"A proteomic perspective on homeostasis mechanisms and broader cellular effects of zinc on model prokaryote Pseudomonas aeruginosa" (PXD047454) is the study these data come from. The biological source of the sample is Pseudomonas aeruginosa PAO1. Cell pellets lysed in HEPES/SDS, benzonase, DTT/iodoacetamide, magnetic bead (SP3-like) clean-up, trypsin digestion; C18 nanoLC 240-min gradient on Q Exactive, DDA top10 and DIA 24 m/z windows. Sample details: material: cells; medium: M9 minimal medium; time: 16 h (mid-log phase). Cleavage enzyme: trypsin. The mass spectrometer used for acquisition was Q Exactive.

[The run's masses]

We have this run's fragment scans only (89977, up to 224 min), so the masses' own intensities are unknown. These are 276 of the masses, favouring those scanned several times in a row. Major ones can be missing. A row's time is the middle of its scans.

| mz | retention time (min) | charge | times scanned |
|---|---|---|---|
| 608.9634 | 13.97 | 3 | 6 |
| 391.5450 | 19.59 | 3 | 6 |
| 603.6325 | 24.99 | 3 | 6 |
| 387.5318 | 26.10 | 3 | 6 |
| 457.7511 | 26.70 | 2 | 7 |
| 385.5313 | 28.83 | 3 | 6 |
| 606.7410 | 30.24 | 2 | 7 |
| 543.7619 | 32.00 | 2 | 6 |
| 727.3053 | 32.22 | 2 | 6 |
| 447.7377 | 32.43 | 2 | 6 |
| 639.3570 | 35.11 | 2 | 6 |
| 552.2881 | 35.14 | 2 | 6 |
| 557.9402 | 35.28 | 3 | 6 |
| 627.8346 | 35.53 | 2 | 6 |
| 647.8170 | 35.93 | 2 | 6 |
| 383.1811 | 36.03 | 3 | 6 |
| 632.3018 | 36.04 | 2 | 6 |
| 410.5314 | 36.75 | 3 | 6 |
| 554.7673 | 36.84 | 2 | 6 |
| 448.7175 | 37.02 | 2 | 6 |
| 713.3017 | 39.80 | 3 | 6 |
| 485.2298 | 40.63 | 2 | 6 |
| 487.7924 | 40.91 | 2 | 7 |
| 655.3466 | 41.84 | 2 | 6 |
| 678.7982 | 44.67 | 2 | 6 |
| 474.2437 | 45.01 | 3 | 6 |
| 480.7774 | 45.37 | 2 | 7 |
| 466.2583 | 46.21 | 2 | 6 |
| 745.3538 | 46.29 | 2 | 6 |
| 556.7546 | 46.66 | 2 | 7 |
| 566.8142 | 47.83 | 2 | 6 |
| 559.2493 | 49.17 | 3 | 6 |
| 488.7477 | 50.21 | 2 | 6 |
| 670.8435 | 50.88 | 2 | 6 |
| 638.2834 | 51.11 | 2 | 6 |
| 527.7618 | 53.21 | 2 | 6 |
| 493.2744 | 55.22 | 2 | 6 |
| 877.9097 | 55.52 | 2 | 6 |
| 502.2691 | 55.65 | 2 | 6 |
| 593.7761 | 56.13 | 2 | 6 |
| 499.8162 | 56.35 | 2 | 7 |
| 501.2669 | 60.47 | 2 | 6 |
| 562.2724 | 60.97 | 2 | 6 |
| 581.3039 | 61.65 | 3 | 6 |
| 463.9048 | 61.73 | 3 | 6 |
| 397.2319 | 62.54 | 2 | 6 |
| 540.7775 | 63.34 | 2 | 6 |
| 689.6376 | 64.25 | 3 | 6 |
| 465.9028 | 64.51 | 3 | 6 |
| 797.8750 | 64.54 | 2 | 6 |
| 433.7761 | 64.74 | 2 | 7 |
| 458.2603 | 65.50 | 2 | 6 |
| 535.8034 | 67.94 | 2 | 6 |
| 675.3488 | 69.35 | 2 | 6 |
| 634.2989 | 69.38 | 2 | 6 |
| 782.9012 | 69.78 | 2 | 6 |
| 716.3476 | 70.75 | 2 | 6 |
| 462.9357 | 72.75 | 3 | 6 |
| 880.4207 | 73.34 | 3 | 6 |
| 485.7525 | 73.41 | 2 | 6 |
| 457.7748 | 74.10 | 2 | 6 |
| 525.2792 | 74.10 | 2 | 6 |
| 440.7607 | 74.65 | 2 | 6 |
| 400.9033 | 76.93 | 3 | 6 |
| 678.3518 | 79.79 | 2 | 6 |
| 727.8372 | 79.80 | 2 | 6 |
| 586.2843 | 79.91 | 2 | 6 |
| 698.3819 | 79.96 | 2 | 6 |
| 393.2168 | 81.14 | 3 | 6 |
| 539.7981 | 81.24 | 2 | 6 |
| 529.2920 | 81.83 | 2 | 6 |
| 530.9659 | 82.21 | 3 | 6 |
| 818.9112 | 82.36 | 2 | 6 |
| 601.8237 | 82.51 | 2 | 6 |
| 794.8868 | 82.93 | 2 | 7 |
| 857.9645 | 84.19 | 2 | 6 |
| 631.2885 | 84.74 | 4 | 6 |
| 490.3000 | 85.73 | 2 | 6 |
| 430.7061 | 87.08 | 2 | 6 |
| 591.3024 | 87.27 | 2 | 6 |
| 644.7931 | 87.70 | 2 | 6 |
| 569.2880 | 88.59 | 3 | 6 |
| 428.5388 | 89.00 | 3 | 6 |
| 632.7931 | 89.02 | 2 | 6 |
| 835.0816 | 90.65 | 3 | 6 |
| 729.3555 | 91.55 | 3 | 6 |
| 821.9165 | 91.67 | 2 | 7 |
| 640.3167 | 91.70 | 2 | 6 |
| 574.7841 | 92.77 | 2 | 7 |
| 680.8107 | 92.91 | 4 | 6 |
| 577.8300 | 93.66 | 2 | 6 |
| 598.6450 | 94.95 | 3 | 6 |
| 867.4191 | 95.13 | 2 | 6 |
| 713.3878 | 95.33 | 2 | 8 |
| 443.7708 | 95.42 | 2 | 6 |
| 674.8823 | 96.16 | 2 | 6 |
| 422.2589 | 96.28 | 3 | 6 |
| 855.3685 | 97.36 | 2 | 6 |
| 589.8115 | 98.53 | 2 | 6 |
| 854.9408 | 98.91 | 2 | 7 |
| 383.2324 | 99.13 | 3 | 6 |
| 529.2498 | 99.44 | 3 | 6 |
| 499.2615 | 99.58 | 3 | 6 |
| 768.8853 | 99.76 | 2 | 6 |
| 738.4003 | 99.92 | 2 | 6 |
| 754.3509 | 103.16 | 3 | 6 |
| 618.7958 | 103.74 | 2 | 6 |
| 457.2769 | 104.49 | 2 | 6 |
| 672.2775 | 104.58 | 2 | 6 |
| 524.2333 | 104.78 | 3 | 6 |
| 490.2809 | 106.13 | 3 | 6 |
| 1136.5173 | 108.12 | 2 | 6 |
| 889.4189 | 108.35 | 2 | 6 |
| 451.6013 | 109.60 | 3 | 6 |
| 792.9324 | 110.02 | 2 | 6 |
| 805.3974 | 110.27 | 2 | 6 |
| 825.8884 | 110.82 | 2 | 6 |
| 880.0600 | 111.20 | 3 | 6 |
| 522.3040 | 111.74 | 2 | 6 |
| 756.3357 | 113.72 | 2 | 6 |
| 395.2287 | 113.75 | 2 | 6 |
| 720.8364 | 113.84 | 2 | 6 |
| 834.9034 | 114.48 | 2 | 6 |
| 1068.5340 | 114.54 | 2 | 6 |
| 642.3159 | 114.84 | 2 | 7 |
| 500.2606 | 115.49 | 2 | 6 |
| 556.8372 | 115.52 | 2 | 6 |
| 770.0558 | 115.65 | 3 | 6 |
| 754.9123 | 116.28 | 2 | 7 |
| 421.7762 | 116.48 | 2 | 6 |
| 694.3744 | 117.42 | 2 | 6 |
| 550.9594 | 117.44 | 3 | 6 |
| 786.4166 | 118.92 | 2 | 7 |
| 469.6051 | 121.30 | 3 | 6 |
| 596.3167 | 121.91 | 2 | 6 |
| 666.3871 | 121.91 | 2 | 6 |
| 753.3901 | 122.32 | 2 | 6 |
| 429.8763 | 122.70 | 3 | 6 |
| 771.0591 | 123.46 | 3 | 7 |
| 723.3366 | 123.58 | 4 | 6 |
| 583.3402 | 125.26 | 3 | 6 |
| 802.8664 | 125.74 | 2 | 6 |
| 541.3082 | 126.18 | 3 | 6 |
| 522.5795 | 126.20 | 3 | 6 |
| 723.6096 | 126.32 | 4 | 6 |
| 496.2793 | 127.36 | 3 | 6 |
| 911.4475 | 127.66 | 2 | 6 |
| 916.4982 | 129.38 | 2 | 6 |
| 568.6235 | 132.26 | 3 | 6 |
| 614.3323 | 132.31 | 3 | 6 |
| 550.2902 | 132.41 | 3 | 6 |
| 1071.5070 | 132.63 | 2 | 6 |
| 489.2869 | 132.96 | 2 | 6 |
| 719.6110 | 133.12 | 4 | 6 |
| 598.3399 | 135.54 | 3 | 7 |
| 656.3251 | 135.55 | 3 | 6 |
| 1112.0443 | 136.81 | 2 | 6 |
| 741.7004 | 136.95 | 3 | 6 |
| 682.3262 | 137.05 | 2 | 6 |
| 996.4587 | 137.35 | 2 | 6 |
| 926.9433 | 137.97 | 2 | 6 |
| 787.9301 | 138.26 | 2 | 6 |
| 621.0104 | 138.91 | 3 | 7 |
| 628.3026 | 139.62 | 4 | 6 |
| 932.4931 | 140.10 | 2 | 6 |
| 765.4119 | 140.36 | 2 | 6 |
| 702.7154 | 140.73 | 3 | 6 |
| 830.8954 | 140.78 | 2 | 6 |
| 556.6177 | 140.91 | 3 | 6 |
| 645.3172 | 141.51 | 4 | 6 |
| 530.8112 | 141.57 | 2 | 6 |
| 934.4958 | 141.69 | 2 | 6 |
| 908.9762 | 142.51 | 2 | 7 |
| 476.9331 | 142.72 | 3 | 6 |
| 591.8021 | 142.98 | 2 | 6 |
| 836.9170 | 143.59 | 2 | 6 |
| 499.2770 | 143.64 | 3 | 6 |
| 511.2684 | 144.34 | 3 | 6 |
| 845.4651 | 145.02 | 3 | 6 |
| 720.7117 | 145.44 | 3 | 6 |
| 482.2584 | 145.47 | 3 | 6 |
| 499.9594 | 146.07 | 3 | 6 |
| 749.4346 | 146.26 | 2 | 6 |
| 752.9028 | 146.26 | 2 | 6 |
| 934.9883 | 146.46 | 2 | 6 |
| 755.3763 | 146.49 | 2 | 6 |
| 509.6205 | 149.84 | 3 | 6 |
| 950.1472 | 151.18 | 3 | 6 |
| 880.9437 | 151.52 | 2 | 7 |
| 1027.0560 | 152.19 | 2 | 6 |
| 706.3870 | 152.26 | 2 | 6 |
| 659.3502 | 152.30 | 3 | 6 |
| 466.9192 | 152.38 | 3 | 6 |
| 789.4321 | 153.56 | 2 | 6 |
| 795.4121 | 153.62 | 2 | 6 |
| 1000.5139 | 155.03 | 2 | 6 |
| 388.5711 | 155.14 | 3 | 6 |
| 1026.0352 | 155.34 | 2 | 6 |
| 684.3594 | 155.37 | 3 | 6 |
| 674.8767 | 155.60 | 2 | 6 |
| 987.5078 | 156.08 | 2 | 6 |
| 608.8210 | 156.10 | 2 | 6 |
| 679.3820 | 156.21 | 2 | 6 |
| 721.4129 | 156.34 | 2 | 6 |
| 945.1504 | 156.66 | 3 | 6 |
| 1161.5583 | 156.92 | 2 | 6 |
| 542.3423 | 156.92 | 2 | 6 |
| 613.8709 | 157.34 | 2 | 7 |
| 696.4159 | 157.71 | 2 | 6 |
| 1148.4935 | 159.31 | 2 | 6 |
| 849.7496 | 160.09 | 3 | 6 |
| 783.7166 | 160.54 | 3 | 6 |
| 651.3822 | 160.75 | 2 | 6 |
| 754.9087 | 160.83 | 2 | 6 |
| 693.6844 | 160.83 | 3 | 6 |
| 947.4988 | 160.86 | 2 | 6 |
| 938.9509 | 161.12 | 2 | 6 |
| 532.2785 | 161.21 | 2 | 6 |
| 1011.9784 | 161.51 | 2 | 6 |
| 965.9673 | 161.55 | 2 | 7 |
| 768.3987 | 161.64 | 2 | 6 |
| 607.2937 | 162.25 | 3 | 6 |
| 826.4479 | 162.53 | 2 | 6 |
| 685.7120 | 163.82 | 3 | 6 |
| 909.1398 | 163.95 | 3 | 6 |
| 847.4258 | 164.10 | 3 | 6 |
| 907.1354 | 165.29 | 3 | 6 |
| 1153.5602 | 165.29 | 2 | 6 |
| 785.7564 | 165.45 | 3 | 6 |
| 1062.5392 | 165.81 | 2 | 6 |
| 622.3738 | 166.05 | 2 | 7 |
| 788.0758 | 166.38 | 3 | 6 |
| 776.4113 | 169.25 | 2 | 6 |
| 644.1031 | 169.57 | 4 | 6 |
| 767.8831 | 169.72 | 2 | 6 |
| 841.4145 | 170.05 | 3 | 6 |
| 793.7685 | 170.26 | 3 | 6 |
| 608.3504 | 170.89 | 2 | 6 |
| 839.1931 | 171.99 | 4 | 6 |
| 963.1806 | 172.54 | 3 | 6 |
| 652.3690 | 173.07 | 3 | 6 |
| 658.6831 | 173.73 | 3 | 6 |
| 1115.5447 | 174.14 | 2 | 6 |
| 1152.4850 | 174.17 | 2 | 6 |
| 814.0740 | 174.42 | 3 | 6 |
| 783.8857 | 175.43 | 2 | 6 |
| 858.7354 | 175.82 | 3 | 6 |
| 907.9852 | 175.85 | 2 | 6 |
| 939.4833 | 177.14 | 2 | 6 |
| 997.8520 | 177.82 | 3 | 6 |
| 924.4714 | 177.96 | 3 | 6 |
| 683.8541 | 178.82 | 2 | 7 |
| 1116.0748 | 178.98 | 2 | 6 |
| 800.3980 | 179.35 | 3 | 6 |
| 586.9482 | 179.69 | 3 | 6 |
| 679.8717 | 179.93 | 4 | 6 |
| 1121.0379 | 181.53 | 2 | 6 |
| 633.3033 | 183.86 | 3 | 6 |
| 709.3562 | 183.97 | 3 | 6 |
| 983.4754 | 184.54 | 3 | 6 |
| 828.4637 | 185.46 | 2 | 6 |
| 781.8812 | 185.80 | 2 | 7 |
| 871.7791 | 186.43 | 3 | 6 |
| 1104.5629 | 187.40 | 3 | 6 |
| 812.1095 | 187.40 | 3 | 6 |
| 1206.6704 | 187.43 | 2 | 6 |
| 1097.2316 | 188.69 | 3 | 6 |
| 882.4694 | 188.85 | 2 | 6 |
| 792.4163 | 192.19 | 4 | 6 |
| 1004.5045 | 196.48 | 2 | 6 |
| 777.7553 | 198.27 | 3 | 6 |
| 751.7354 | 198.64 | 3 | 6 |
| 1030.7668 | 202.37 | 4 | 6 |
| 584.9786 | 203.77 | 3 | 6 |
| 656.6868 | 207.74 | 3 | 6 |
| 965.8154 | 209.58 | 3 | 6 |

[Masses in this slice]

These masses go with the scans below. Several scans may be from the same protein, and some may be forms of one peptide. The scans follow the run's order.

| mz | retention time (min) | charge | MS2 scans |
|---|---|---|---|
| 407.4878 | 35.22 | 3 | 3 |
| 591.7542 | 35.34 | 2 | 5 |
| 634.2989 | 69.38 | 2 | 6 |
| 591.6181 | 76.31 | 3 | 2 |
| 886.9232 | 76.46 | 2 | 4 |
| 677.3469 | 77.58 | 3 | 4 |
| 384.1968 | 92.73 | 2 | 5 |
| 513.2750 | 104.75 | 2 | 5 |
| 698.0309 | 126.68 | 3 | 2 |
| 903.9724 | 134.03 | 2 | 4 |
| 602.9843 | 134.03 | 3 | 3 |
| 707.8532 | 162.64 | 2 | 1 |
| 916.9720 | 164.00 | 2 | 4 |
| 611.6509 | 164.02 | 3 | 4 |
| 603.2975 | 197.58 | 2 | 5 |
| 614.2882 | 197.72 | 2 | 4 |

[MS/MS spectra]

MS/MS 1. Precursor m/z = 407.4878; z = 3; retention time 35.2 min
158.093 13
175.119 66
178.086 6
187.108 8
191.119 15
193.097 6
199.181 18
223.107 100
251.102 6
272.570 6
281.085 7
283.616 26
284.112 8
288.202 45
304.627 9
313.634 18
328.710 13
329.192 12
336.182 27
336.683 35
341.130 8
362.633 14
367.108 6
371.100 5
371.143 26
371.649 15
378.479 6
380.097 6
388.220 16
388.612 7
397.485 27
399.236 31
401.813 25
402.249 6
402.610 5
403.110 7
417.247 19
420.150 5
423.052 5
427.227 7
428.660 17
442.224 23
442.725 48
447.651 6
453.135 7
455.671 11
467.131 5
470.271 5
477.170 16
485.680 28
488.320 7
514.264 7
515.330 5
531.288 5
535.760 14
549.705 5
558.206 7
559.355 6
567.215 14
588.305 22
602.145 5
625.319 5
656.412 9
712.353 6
Labelled peaks:
y1 175.119
y2 288.202
y3 417.247
y4 531.288
y5 588.305
y6++ 371.143
y7++ 428.660
y8++ 485.680
y9++ 567.215
y9+++ 378.479
b2 251.102
y1-NH3 158.093
y3-H2O 399.236
y4-NH3 514.264
y6-NH3++ 362.633
y7-NH3++ 420.150
y8-NH3++ 477.170
y9-H2O++ 558.206
a2 223.107
parent-NH3+++ 401.813
Matches:
1. SYNDDGNEIR with a calcium ion in place of two protons (+37.947 Da); the site is not settled | probable, 90%
Source protein: Probable outer membrane protein (PA2760, Q9I083)

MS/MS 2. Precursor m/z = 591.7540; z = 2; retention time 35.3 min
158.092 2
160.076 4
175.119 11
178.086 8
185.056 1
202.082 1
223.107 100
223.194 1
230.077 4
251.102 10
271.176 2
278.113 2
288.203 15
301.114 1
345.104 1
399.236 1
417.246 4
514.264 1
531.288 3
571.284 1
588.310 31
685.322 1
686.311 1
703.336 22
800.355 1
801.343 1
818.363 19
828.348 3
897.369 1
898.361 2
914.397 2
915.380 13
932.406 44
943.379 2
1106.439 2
Relative to scan 1, this peptide measures about 37.95 Da lighter. The peaks in common include that scan's b2, y1, y2, y3, y4 and y5.
Labelled peaks:
y1 175.119
y2 288.203
y3 417.246
y4 531.288
y5 588.310
y6 703.336
y7 818.363
y8 932.406
b2 251.102
y1-NH3 158.092
y2-NH3 271.176
y3-H2O 399.236
y4-NH3 514.264
y5-NH3 571.284
y6-H2O 685.322
y6-NH3 686.311
y7-H2O 800.355
y7-NH3 801.343
y8-H2O 914.397
y8-NH3 915.380
a2 223.107
int(ND-CO) 202.082
int(ND) 230.077
int(YN) 278.113
int(GNE) 301.114
int(NDD) 345.104
Matches:
1. SYNDDGNEIR | secure, 99%
Source protein: Probable outer membrane protein (PA2760, Q9I083)

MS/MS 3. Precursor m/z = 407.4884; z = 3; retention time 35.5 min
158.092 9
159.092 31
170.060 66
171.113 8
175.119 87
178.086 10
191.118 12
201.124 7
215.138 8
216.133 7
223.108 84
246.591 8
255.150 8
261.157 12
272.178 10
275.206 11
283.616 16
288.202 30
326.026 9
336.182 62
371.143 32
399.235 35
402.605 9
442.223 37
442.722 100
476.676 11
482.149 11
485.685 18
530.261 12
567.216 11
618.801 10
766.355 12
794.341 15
The same precursor as scan 1 and at about the same time. Recurring here: that scan's y1, y2, y6++, y8++ and y9++.
Labelled peaks:
y1 175.119
y2 288.202
y6++ 371.143
y8++ 485.685
y9++ 567.216
y1-NH3 158.092
y3-H2O 399.235
y8-H2O++ 476.676
a2 223.108
Matches:
1. SYNDDGNEIR with a calcium ion in place of two protons (+37.947 Da); the site is not settled | probable, 90%
Source protein: Probable outer membrane protein (PA2760, Q9I083)

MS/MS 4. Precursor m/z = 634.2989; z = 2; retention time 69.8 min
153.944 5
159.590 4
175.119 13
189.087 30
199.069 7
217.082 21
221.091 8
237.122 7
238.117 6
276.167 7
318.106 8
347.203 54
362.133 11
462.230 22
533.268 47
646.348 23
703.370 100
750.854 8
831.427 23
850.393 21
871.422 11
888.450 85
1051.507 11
Labelled peaks:
y1 175.119
y2 276.167
y3 347.203
y4 462.230
y5 533.268
y6 646.348
y7 703.370
y8 831.427
y9 888.450
y10 1051.507
b2 217.082
y9-NH3 871.422
b2-H2O 199.069
b3-H2O 362.133
a2 189.087
int(YG) 221.091
Matches:
1. DTYGQGLADATR | secure, 99%
Source protein: Amino acid binding protein (PA4913, Q9HUQ0)

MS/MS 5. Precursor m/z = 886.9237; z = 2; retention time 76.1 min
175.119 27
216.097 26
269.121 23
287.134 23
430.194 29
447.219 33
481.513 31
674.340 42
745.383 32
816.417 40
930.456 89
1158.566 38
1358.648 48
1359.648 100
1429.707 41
Labelled peaks:
y4 447.219
y7 674.340
y8 745.383
y9 816.417
y10 930.456
y12 1158.566
y14 1358.648
y15 1429.707
b3 216.097
y4-NH3 430.194
int(ASQ-H2O) 269.121
int(ASQ) 287.134
Matches:
1. GASQAAEDINAAGGINGEK | secure, 99%
Source protein: Amino acid binding protein (PA4913, Q9HUQ0)

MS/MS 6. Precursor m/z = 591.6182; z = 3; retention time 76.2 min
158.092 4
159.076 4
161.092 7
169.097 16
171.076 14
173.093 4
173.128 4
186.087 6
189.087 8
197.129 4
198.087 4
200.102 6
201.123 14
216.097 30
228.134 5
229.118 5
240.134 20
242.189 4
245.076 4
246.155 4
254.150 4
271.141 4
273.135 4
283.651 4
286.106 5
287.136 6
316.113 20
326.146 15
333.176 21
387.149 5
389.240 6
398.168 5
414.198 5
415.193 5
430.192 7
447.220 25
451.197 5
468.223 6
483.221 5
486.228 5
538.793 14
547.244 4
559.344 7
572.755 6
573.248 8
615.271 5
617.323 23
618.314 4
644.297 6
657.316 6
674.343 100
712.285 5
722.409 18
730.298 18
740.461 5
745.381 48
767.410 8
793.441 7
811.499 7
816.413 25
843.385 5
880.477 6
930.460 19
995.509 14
The same neutral mass as scan 5, at another charge and at about the same time. The peaks in common include scan 5's b3, y4, y7, y8, y9 and y10.
Labelled peaks:
y3 333.176
y4 447.220
y6 617.323
y7 674.343
y8 745.381
y9 816.413
y10 930.460
b3 216.097
b5 415.193
b6 486.228
b7 615.271
b8 730.298
b9 843.385
y4-NH3 430.192
y7-NH3 657.316
b3-H2O 198.087
b4-H2O 326.146
b5-NH3 398.168
b6-H2O 468.223
b8-H2O 712.285
int(NA-CO) 158.092
int(AS) 159.076
int(NA) 186.087
int(QA) 200.102
int(DI-CO) 201.123
int(IN) 228.134
int(DI) 229.118
int(ED) 245.076
int(QAA) 271.141
int(ASQ) 287.136
int(AED) 316.113
int(AAED) 387.149
int(DINA) 414.198
Matches:
1. GASQAAEDINAAGGINGEK | secure, 99%
Source protein: Amino acid binding protein (PA4913, Q9HUQ0)

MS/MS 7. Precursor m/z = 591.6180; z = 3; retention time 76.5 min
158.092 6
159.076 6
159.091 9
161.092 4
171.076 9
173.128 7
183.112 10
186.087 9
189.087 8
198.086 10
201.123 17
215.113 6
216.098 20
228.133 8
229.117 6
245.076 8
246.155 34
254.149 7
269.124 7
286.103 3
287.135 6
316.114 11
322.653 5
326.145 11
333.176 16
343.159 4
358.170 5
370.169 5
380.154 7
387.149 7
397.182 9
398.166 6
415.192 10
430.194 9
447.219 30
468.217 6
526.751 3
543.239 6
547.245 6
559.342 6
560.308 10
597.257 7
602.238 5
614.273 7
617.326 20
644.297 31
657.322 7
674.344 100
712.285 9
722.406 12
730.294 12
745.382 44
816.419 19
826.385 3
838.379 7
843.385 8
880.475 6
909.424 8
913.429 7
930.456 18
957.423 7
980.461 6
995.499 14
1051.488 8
Same precursor as scan 6 and at about the same time. Shared peaks include scan 6's b9, y3, y4, y6, y7, y8, y9 and y10.
Labelled peaks:
y3 333.176
y4 447.219
y5 560.308
y6 617.326
y7 674.344
y8 745.382
y9 816.419
y10 930.456
b3 216.098
b5 415.192
b8 730.294
b9 843.385
b10 957.423
y4-NH3 430.194
y7-NH3 657.322
y10-NH3 913.429
b3-H2O 198.086
b4-H2O 326.145
b5-H2O 397.182
b5-NH3 398.166
b6-H2O 468.217
b7-H2O 597.257
b8-H2O 712.285
int(NA-CO) 158.092
int(AS) 159.076
int(NA) 186.087
int(IN) 228.133
int(DI) 229.117
int(ED) 245.076
int(ASQ-H2O) 269.124
int(ASQ) 287.135
int(AED) 316.114
int(DIN) 343.159
int(ASQA) 358.170
int(AAED) 387.149
Matches:
1. GASQAAEDINAAGGINGEK | secure, 99%
Source protein: Amino acid binding protein (PA4913, Q9HUQ0)
Another precursor seems to contribute: LSANWM[+15.9949]AAAGHPGEDAR, charge 3, m/z 590.61; its peaks: b2 201.123, y2 246.155, y5 547.245, y6 644.297, y8 838.379, y11 1051.488

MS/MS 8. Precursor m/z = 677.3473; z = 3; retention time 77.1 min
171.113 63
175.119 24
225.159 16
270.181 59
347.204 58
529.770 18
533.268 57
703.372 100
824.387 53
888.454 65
Relative to scan 4, this peptide measures about 762.44 Da heavier. Recurring here: that scan's y1, y3, y5, y7 and y9.
Labelled peaks:
y1 175.119
y3 347.204
y5 533.268
y7 703.372
y9 888.454
y15++ 824.387
b2 171.113
b3 270.181
Matches:
1. VAVIHDKDTYGQGLADATR | probable, 90%
Source protein: Amino acid binding protein (PA4913, Q9HUQ0)

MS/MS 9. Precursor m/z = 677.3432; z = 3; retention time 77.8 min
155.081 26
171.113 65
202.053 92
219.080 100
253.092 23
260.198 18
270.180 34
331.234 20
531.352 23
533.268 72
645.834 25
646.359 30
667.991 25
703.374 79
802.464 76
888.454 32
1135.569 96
Same precursor as scan 8. Recurring here: that scan's b2, b3, y5, y7 and y9.
Labelled peaks:
y5 533.268
y7 703.374
y9 888.454
b2 171.113
b3 270.180
Matches:
1. VAVIHDKDTYGQGLADATR | probable, 90%
Source protein: Amino acid binding protein (PA4913, Q9HUQ0)

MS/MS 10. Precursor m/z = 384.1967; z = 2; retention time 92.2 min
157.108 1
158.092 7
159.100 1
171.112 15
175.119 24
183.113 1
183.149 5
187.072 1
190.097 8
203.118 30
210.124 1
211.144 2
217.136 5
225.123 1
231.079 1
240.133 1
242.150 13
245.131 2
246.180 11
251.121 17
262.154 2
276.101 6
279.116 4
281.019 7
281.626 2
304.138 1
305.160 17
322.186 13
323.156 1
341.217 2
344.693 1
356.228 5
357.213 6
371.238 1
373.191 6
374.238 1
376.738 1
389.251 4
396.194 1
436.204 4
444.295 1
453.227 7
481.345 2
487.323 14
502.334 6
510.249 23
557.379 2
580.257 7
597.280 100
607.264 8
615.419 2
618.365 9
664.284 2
Labelled peaks:
y1 175.119
y2 322.186
y3 453.227
y4 510.249
y5 597.280
b2 171.112
y1-H2O 157.108
y1-NH3 158.092
y2-NH3 305.160
y3-NH3 436.204
y5-NH3 580.257
b3-H2O 240.133
int(MF-CO) 251.121
int(SGM) 276.101
int(MF) 279.116
Matches:
1. GLSGMFR | secure, 99%
Source protein: Amino acid binding protein (PA4913, Q9HUQ0)

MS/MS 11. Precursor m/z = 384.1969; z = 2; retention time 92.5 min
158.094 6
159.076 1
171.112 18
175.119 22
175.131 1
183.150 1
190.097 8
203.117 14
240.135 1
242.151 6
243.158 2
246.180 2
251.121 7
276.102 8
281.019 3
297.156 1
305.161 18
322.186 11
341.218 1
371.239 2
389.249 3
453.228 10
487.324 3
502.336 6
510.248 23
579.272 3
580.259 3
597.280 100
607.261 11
Same precursor as scan 10 and at about the same time. Shared peaks include that scan's b2, y1, y2, y3, y4 and y5.
Labelled peaks:
y1 175.119
y2 322.186
y3 453.228
y4 510.248
y5 597.280
b2 171.112
y1-NH3 158.094
y2-NH3 305.161
y5-H2O 579.272
y5-NH3 580.259
b3-H2O 240.135
b4-H2O 297.156
int(SGM) 276.102
Matches:
1. GLSGMFR | secure, 99%
Source protein: Amino acid binding protein (PA4913, Q9HUQ0)

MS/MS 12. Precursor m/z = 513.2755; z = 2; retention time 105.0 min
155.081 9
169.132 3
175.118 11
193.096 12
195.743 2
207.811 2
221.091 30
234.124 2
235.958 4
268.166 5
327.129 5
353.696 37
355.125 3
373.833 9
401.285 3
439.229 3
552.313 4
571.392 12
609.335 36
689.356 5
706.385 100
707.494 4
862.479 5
Labelled peaks:
y1 175.118
y3 439.229
y4 552.313
y5 609.335
y6 706.385
y6++ 353.696
y8 862.479
b2 221.091
y6-NH3 689.356
a2 193.096
int(PG) 155.081
int(PGL) 268.166
Matches:
1. YGVPGLTYR | secure, 99%
Source protein: Probable outer membrane protein (PA2760, Q9I083)

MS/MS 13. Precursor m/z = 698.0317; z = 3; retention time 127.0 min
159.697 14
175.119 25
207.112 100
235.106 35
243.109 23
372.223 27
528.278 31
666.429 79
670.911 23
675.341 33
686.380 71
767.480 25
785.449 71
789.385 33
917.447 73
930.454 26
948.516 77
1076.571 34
Labelled peaks:
y4 372.223
y7 686.380
y8 785.449
y9 948.516
y10 1076.571
b4 528.278
b5 675.341
b6 789.385
b7 917.447
int(NQ) 243.109
Matches:
1. EREIFNQVQYVVQSGPAK | secure, 99%
Source protein: Probable outer membrane protein (PA2760, Q9I083)

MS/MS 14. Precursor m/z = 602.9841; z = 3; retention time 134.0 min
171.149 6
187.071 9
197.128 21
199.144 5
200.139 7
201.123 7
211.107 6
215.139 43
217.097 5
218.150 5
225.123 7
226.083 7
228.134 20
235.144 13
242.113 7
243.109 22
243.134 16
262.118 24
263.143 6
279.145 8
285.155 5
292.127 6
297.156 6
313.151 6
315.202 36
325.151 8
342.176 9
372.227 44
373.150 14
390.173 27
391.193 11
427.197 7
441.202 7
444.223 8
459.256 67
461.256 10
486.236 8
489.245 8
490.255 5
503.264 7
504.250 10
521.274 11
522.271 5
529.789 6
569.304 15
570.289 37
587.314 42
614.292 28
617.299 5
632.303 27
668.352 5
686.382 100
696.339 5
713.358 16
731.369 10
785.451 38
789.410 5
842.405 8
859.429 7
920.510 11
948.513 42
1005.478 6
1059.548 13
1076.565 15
Against scan 13, the neutral mass is about 285.14 Da lighter. The peaks in common include scan 13's y4, y7, y8, y9 and y10. Moved by the same mass: scan 13's b4 to 243.134 (b2 here), b6 to 504.250 (b4 here), b7 to 632.303 (b5 here).
Labelled peaks:
y2 218.150
y3 315.202
y4 372.227
y5 459.256
y6 587.314
y7 686.382
y8 785.451
y9 948.513
y10 1076.565
y14+++ 522.271
b2 243.134
b4 504.250
b5 632.303
b6 731.369
b7 859.429
y2-H2O 200.139
y2-NH3 201.123
y6-H2O 569.304
y6-NH3 570.289
y6-H2O++ 285.155
y10-NH3 1059.548
y10-H2O++ 529.789
b2-H2O 225.123
b4-H2O 486.236
b5-H2O 614.292
b6-H2O 713.358
b7-NH3 842.405
a2 215.139
int(VV-CO) 171.149
int(VV) 199.144
int(QV) 228.134
int(SGP) 242.113
int(NQ) 243.109
int(FN) 262.118
int(QY) 292.127
int(SGPA) 313.151
int(NQV) 342.176
int(FNQV) 489.245
int(IFNQ) 503.264
Matches:
1. EIFNQVQYVVQSGPAK | secure, 99%
Source protein: Probable outer membrane protein (PA2760, Q9I083)

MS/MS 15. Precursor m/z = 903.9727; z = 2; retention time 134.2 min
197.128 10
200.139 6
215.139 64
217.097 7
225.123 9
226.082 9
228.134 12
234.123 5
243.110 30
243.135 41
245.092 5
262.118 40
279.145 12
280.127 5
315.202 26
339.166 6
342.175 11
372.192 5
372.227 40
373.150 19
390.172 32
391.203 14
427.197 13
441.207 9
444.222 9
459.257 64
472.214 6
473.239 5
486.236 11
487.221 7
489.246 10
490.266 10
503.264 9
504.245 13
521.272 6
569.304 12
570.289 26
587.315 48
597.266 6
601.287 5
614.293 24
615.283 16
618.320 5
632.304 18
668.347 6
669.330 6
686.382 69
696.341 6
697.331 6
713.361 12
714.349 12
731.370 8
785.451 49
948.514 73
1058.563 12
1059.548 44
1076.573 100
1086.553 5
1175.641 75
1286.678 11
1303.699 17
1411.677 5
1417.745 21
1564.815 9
Same neutral mass as scan 14, in a different charge state and at about the same time. Recurring here: that scan's y3, y4, y5, y6, y7, y8, y9 and y10.
Labelled peaks:
y3 315.202
y4 372.227
y5 459.257
y6 587.315
y7 686.382
y8 785.451
y9 948.514
y10 1076.573
y11 1175.641
y12 1303.699
y13 1417.745
y14 1564.815
b2 243.135
b4 504.245
b5 632.304
b6 731.370
y2-H2O 200.139
y6-H2O 569.304
y6-NH3 570.289
y10-H2O 1058.563
y10-NH3 1059.548
y12-NH3 1286.678
b2-H2O 225.123
b3-H2O 372.192
b4-H2O 486.236
b4-NH3 487.221
b5-H2O 614.293
b5-NH3 615.283
b6-H2O 713.361
b6-NH3 714.349
a2 215.139
int(QV) 228.134
int(FN-CO) 234.123
int(NQ) 243.110
int(FN) 262.118
int(NQV) 342.175
int(FNQV) 489.246
int(VQYV) 490.266
int(IFNQ) 503.264
Matches:
1. EIFNQVQYVVQSGPAK | secure, 99%
Source protein: Probable outer membrane protein (PA2760, Q9I083)

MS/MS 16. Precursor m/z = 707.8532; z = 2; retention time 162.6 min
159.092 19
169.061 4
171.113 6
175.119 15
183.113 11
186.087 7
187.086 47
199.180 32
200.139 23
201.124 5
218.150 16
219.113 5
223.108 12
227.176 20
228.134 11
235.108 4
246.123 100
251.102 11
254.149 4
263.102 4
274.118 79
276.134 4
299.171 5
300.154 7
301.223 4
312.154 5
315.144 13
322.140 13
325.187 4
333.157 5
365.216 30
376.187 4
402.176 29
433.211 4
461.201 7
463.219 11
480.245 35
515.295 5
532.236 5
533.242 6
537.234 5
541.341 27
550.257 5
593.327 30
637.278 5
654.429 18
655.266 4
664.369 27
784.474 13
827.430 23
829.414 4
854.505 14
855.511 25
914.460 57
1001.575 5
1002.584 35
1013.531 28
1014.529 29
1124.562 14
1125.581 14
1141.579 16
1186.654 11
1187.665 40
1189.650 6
Labelled peaks:
y2 218.150
y3 365.216
y4 480.245
y5 593.327
y6 664.369
y7 827.430
y8 914.460
y9 1013.531
y10 1141.579
b2 274.118
b3 402.176
y2-H2O 200.139
y2-NH3 201.124
y4-NH3 463.219
y10-NH3 1124.562
a2 246.123
int(FA) 219.113
int(SY-CO) 223.108
int(QV) 228.134
int(YA) 235.108
int(SY) 251.102
int(DF) 263.102
int(ALD) 300.154
int(WQ) 315.144
int(SYA) 322.140
int(LDF) 376.187
W immonium 159.092
y9 iso1 1014.529
Matches:
1. SWQVSYALDFAK | secure, 99%
Source protein: Probable outer membrane protein (PA2760, Q9I083)
Another precursor seems to contribute: LIGQFAELPIVGR, charge 2, m/z 706.92; its peaks: y1 175.119, b2 227.176, y5 541.341, y6 654.429, y8 854.505, y9 1001.575, y11 1186.654

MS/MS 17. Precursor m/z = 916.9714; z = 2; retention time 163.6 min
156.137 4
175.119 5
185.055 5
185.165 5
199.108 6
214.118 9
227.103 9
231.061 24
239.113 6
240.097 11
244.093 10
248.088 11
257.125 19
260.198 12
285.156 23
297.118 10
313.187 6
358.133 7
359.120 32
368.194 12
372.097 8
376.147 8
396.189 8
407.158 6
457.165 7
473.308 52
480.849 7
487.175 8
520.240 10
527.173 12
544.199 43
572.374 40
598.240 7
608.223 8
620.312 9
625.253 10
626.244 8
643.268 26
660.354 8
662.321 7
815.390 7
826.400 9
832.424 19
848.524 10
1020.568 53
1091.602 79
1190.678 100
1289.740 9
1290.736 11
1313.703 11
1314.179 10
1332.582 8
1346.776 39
Labelled peaks:
y2 260.198
y4 473.308
y5 572.374
y7 848.524
y9 1020.568
y10 1091.602
y11 1190.678
y12 1289.740
y13 1346.776
b2 231.061
b3 359.120
b4 487.175
b5 544.199
b6 643.268
b5-NH3 527.173
b6-H2O 625.253
b6-NH3 626.244
int(VN) 214.118
int(DQ) 244.093
int(QQ) 257.125
int(QGV) 285.156
int(VNV) 313.187
int(AGDY) 407.158
y12 iso1 1290.736
Matches:
1. DDQQGVVAGDYIVNVLK | secure, 99%
Source protein: Amino acid binding protein (PA4913, Q9HUQ0)

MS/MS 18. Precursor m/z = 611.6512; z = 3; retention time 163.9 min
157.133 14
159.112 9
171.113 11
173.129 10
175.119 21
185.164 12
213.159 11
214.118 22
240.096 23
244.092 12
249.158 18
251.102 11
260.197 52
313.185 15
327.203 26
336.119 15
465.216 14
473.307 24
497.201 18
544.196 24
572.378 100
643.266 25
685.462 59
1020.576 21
Same neutral mass as scan 17, at another charge and at about the same time. The peaks in common include that scan's b5, b6, y2, y4, y5 and y9.
Labelled peaks:
y2 260.197
y4 473.307
y5 572.378
y6 685.462
y9 1020.576
b5 544.196
b6 643.266
int(VA) 171.113
int(IV-CO) 185.164
int(IV) 213.159
int(VN) 214.118
int(DQ) 244.092
int(VNV) 313.185
int(IVN) 327.203
int(GDY) 336.119
Matches:
1. DDQQGVVAGDYIVNVLK | probable, 90%
Source protein: Amino acid binding protein (PA4913, Q9HUQ0)

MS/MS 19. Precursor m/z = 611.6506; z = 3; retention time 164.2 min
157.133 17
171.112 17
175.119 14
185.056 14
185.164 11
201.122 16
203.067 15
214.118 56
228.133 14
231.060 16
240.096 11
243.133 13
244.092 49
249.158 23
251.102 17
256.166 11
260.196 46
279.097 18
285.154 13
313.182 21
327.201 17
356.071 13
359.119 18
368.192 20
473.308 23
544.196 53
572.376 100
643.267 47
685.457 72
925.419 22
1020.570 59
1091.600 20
The same neutral mass as scan 17, in a different charge state. The peaks in common include scan 17's b3, b5, b6, y2, y4, y5, y9 and y10.
Labelled peaks:
y2 260.196
y4 473.308
y5 572.376
y6 685.457
y9 1020.570
y10 1091.600
b2 231.060
b3 359.119
b5 544.196
b6 643.267
a2 203.067
int(VA) 171.112
int(VN) 214.118
int(VAG) 228.133
int(DQ) 244.092
int(DY-CO) 251.102
int(GVV) 256.166
int(DY) 279.097
int(QGV) 285.154
int(IVN) 327.201
Matches:
1. DDQQGVVAGDYIVNVLK | secure, 99%
Source protein: Amino acid binding protein (PA4913, Q9HUQ0)

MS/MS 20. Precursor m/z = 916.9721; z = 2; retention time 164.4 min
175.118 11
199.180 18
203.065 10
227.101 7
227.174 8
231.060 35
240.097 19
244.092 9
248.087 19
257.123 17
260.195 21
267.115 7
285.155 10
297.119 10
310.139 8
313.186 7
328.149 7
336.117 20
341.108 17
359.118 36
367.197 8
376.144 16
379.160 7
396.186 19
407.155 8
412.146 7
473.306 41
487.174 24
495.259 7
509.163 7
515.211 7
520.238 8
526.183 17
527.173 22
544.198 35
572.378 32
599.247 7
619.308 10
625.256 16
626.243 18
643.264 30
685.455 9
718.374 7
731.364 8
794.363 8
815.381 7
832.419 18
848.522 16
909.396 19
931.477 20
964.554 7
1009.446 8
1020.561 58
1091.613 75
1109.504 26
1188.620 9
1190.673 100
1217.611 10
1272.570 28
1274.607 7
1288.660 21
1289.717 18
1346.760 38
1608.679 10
The same neutral mass as scan 19, in a different charge state and at about the same time. Recurring here: that scan's b5, b6, y2, y4, y5, y6, y9 and y10.
Labelled peaks:
y2 260.195
y4 473.306
y5 572.378
y6 685.455
y7 848.522
y9 1020.561
y10 1091.613
y11 1190.673
y13 1346.760
b2 231.060
b3 359.118
b4 487.174
b5 544.198
b6 643.264
b3-H2O 341.108
b5-H2O 526.183
b5-NH3 527.173
b6-H2O 625.256
b6-NH3 626.243
a2 203.065
int(DQ) 244.092
int(QQ) 257.123
int(QGV) 285.155
int(VNV) 313.186
int(GDY) 336.117
int(AGDY) 407.155
Matches:
1. DDQQGVVAGDYIVNVLK | secure, 99%
Source protein: Amino acid binding protein (PA4913, Q9HUQ0)

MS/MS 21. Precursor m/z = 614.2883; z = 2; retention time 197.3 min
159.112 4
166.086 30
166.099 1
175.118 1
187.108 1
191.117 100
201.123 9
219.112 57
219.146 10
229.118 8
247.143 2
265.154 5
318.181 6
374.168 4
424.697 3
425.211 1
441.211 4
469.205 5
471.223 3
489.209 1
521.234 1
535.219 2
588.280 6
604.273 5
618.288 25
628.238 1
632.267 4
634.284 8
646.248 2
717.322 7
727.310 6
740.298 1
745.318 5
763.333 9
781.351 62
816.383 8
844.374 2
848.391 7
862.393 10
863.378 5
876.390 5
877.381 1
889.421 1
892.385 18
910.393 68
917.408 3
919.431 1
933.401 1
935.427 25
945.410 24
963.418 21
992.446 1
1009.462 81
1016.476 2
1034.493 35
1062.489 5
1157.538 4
Labelled peaks:
y1 166.086
y2 265.154
y7 910.393
y8 1009.462
b2 219.112
b3 318.181
b4 469.205
b5 632.267
b7 876.390
b8 963.418
b9 1062.489
y2-H2O 247.143
y7-H2O 892.385
b8-H2O 945.410
a2 191.117
a4 441.211
a5 604.273
a7 848.391
a8 935.427
a9 1034.493
int(SV-CO) 159.112
int(SV) 187.108
Matches:
1. AFVEYPFSVF + a sodium ion in place of a proton (+21.982 Da) (site open) | probable, 90%
Source protein: Probable outer membrane protein (PA2760, Q9I083)

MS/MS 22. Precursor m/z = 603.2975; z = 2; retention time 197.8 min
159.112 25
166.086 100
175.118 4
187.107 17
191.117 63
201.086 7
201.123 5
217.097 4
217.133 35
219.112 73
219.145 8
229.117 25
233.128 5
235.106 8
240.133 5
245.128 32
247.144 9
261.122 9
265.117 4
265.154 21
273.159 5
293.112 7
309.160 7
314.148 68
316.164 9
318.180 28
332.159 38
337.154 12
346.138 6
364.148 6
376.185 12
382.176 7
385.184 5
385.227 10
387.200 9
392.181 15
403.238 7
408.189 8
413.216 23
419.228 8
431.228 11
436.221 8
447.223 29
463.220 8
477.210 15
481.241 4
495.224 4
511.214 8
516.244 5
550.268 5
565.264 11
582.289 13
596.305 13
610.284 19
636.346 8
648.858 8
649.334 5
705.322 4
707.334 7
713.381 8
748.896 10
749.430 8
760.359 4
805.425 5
Compared with scan 21, this peptide measures about 21.98 Da lighter. The peaks in common include scan 21's b2, b3, y1 and y2. Moved by the same mass: that scan's b4 to 447.223, b5 to 610.284.
Labelled peaks:
y1 166.086
y2 265.154
y5 596.305
b2 219.112
b3 318.180
b4 447.223
b5 610.284
b6 707.334
y2-H2O 247.144
y4-H2O 481.241
a2 191.117
a4 419.228
a5 582.289
int(PFS-H2O) 314.148
int(PFS) 332.159
int(FVE) 376.185
int(VEY) 392.181
int(YPF) 408.189
int(PFSV) 431.228
int(YPFS) 495.224
Matches:
1. AFVEYPFSVF | secure, 99%
Source protein: Probable outer membrane protein (PA2760, Q9I083)

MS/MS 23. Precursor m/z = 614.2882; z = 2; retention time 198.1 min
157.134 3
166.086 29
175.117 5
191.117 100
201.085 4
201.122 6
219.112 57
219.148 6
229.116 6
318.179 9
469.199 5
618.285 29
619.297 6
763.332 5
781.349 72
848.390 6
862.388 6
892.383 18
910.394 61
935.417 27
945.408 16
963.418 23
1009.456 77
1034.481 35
Same precursor as scan 21. Recurring here: that scan's b2, b3, b4, b8, y1, y7 and y8.
Labelled peaks:
y1 166.086
y7 910.394
y8 1009.456
b2 219.112
b3 318.179
b4 469.199
b8 963.418
y7-H2O 892.383
b8-H2O 945.408
a2 191.117
a8 935.417
Matches:
1. AFVEYPFSVF with a sodium ion in place of a proton (+21.982 Da) (unlocalised) | probable, 90%
Source protein: Probable outer membrane protein (PA2760, Q9I083)

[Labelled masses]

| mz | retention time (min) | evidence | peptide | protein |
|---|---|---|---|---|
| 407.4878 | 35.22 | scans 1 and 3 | SYNDDGNEIR, carrying a calcium ion in place of two protons (+37.947 Da) at an undetermined site | Probable outer membrane protein (Q9I083) |
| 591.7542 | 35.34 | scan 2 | SYNDDGNEIR | Probable outer membrane protein (Q9I083) |
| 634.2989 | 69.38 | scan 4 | DTYGQGLADATR | PA4913 |
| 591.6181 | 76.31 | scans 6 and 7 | GASQAAEDINAAGGINGEK | PA4913 |
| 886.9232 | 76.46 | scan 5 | GASQAAEDINAAGGINGEK | PA4913 |
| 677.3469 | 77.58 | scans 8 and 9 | VAVIHDKDTYGQGLADATR | PA4913 |
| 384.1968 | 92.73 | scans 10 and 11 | GLSGMFR | PA4913 |
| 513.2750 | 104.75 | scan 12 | YGVPGLTYR | Probable outer membrane protein (Q9I083) |
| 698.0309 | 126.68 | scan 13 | EREIFNQVQYVVQSGPAK | Probable outer membrane protein (Q9I083) |
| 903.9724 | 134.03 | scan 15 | EIFNQVQYVVQSGPAK | Probable outer membrane protein (Q9I083) |
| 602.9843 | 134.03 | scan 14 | EIFNQVQYVVQSGPAK | Probable outer membrane protein (Q9I083) |
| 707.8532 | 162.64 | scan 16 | SWQVSYALDFAK | Probable outer membrane protein (Q9I083) |
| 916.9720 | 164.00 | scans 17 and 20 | DDQQGVVAGDYIVNVLK | PA4913 |
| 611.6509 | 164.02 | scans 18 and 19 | DDQQGVVAGDYIVNVLK | PA4913 |
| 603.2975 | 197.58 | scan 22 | AFVEYPFSVF | Probable outer membrane protein (Q9I083) |
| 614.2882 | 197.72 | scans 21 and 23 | AFVEYPFSVF with a sodium ion in place of a proton (+21.982 Da) (unlocalised) | Probable outer membrane protein (Q9I083) |

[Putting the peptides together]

- Scans 1, 2, 3, 12, 13, 14, 15, 16, 21, 22 and 23: 6 peptides of Probable outer membrane protein (PA2760, Q9I083). These scans cover residues 331-351, 370-387 and 406-425 of its 425 residues.
- Scans 4, 5, 6, 7, 8, 9, 10, 11, 17, 18, 19 and 20: 5 peptides of Amino acid binding protein (PA4913, Q9HUQ0). These scans cover residues 51-69, 137-143, 148-164 and 168-186 of its 374 residues.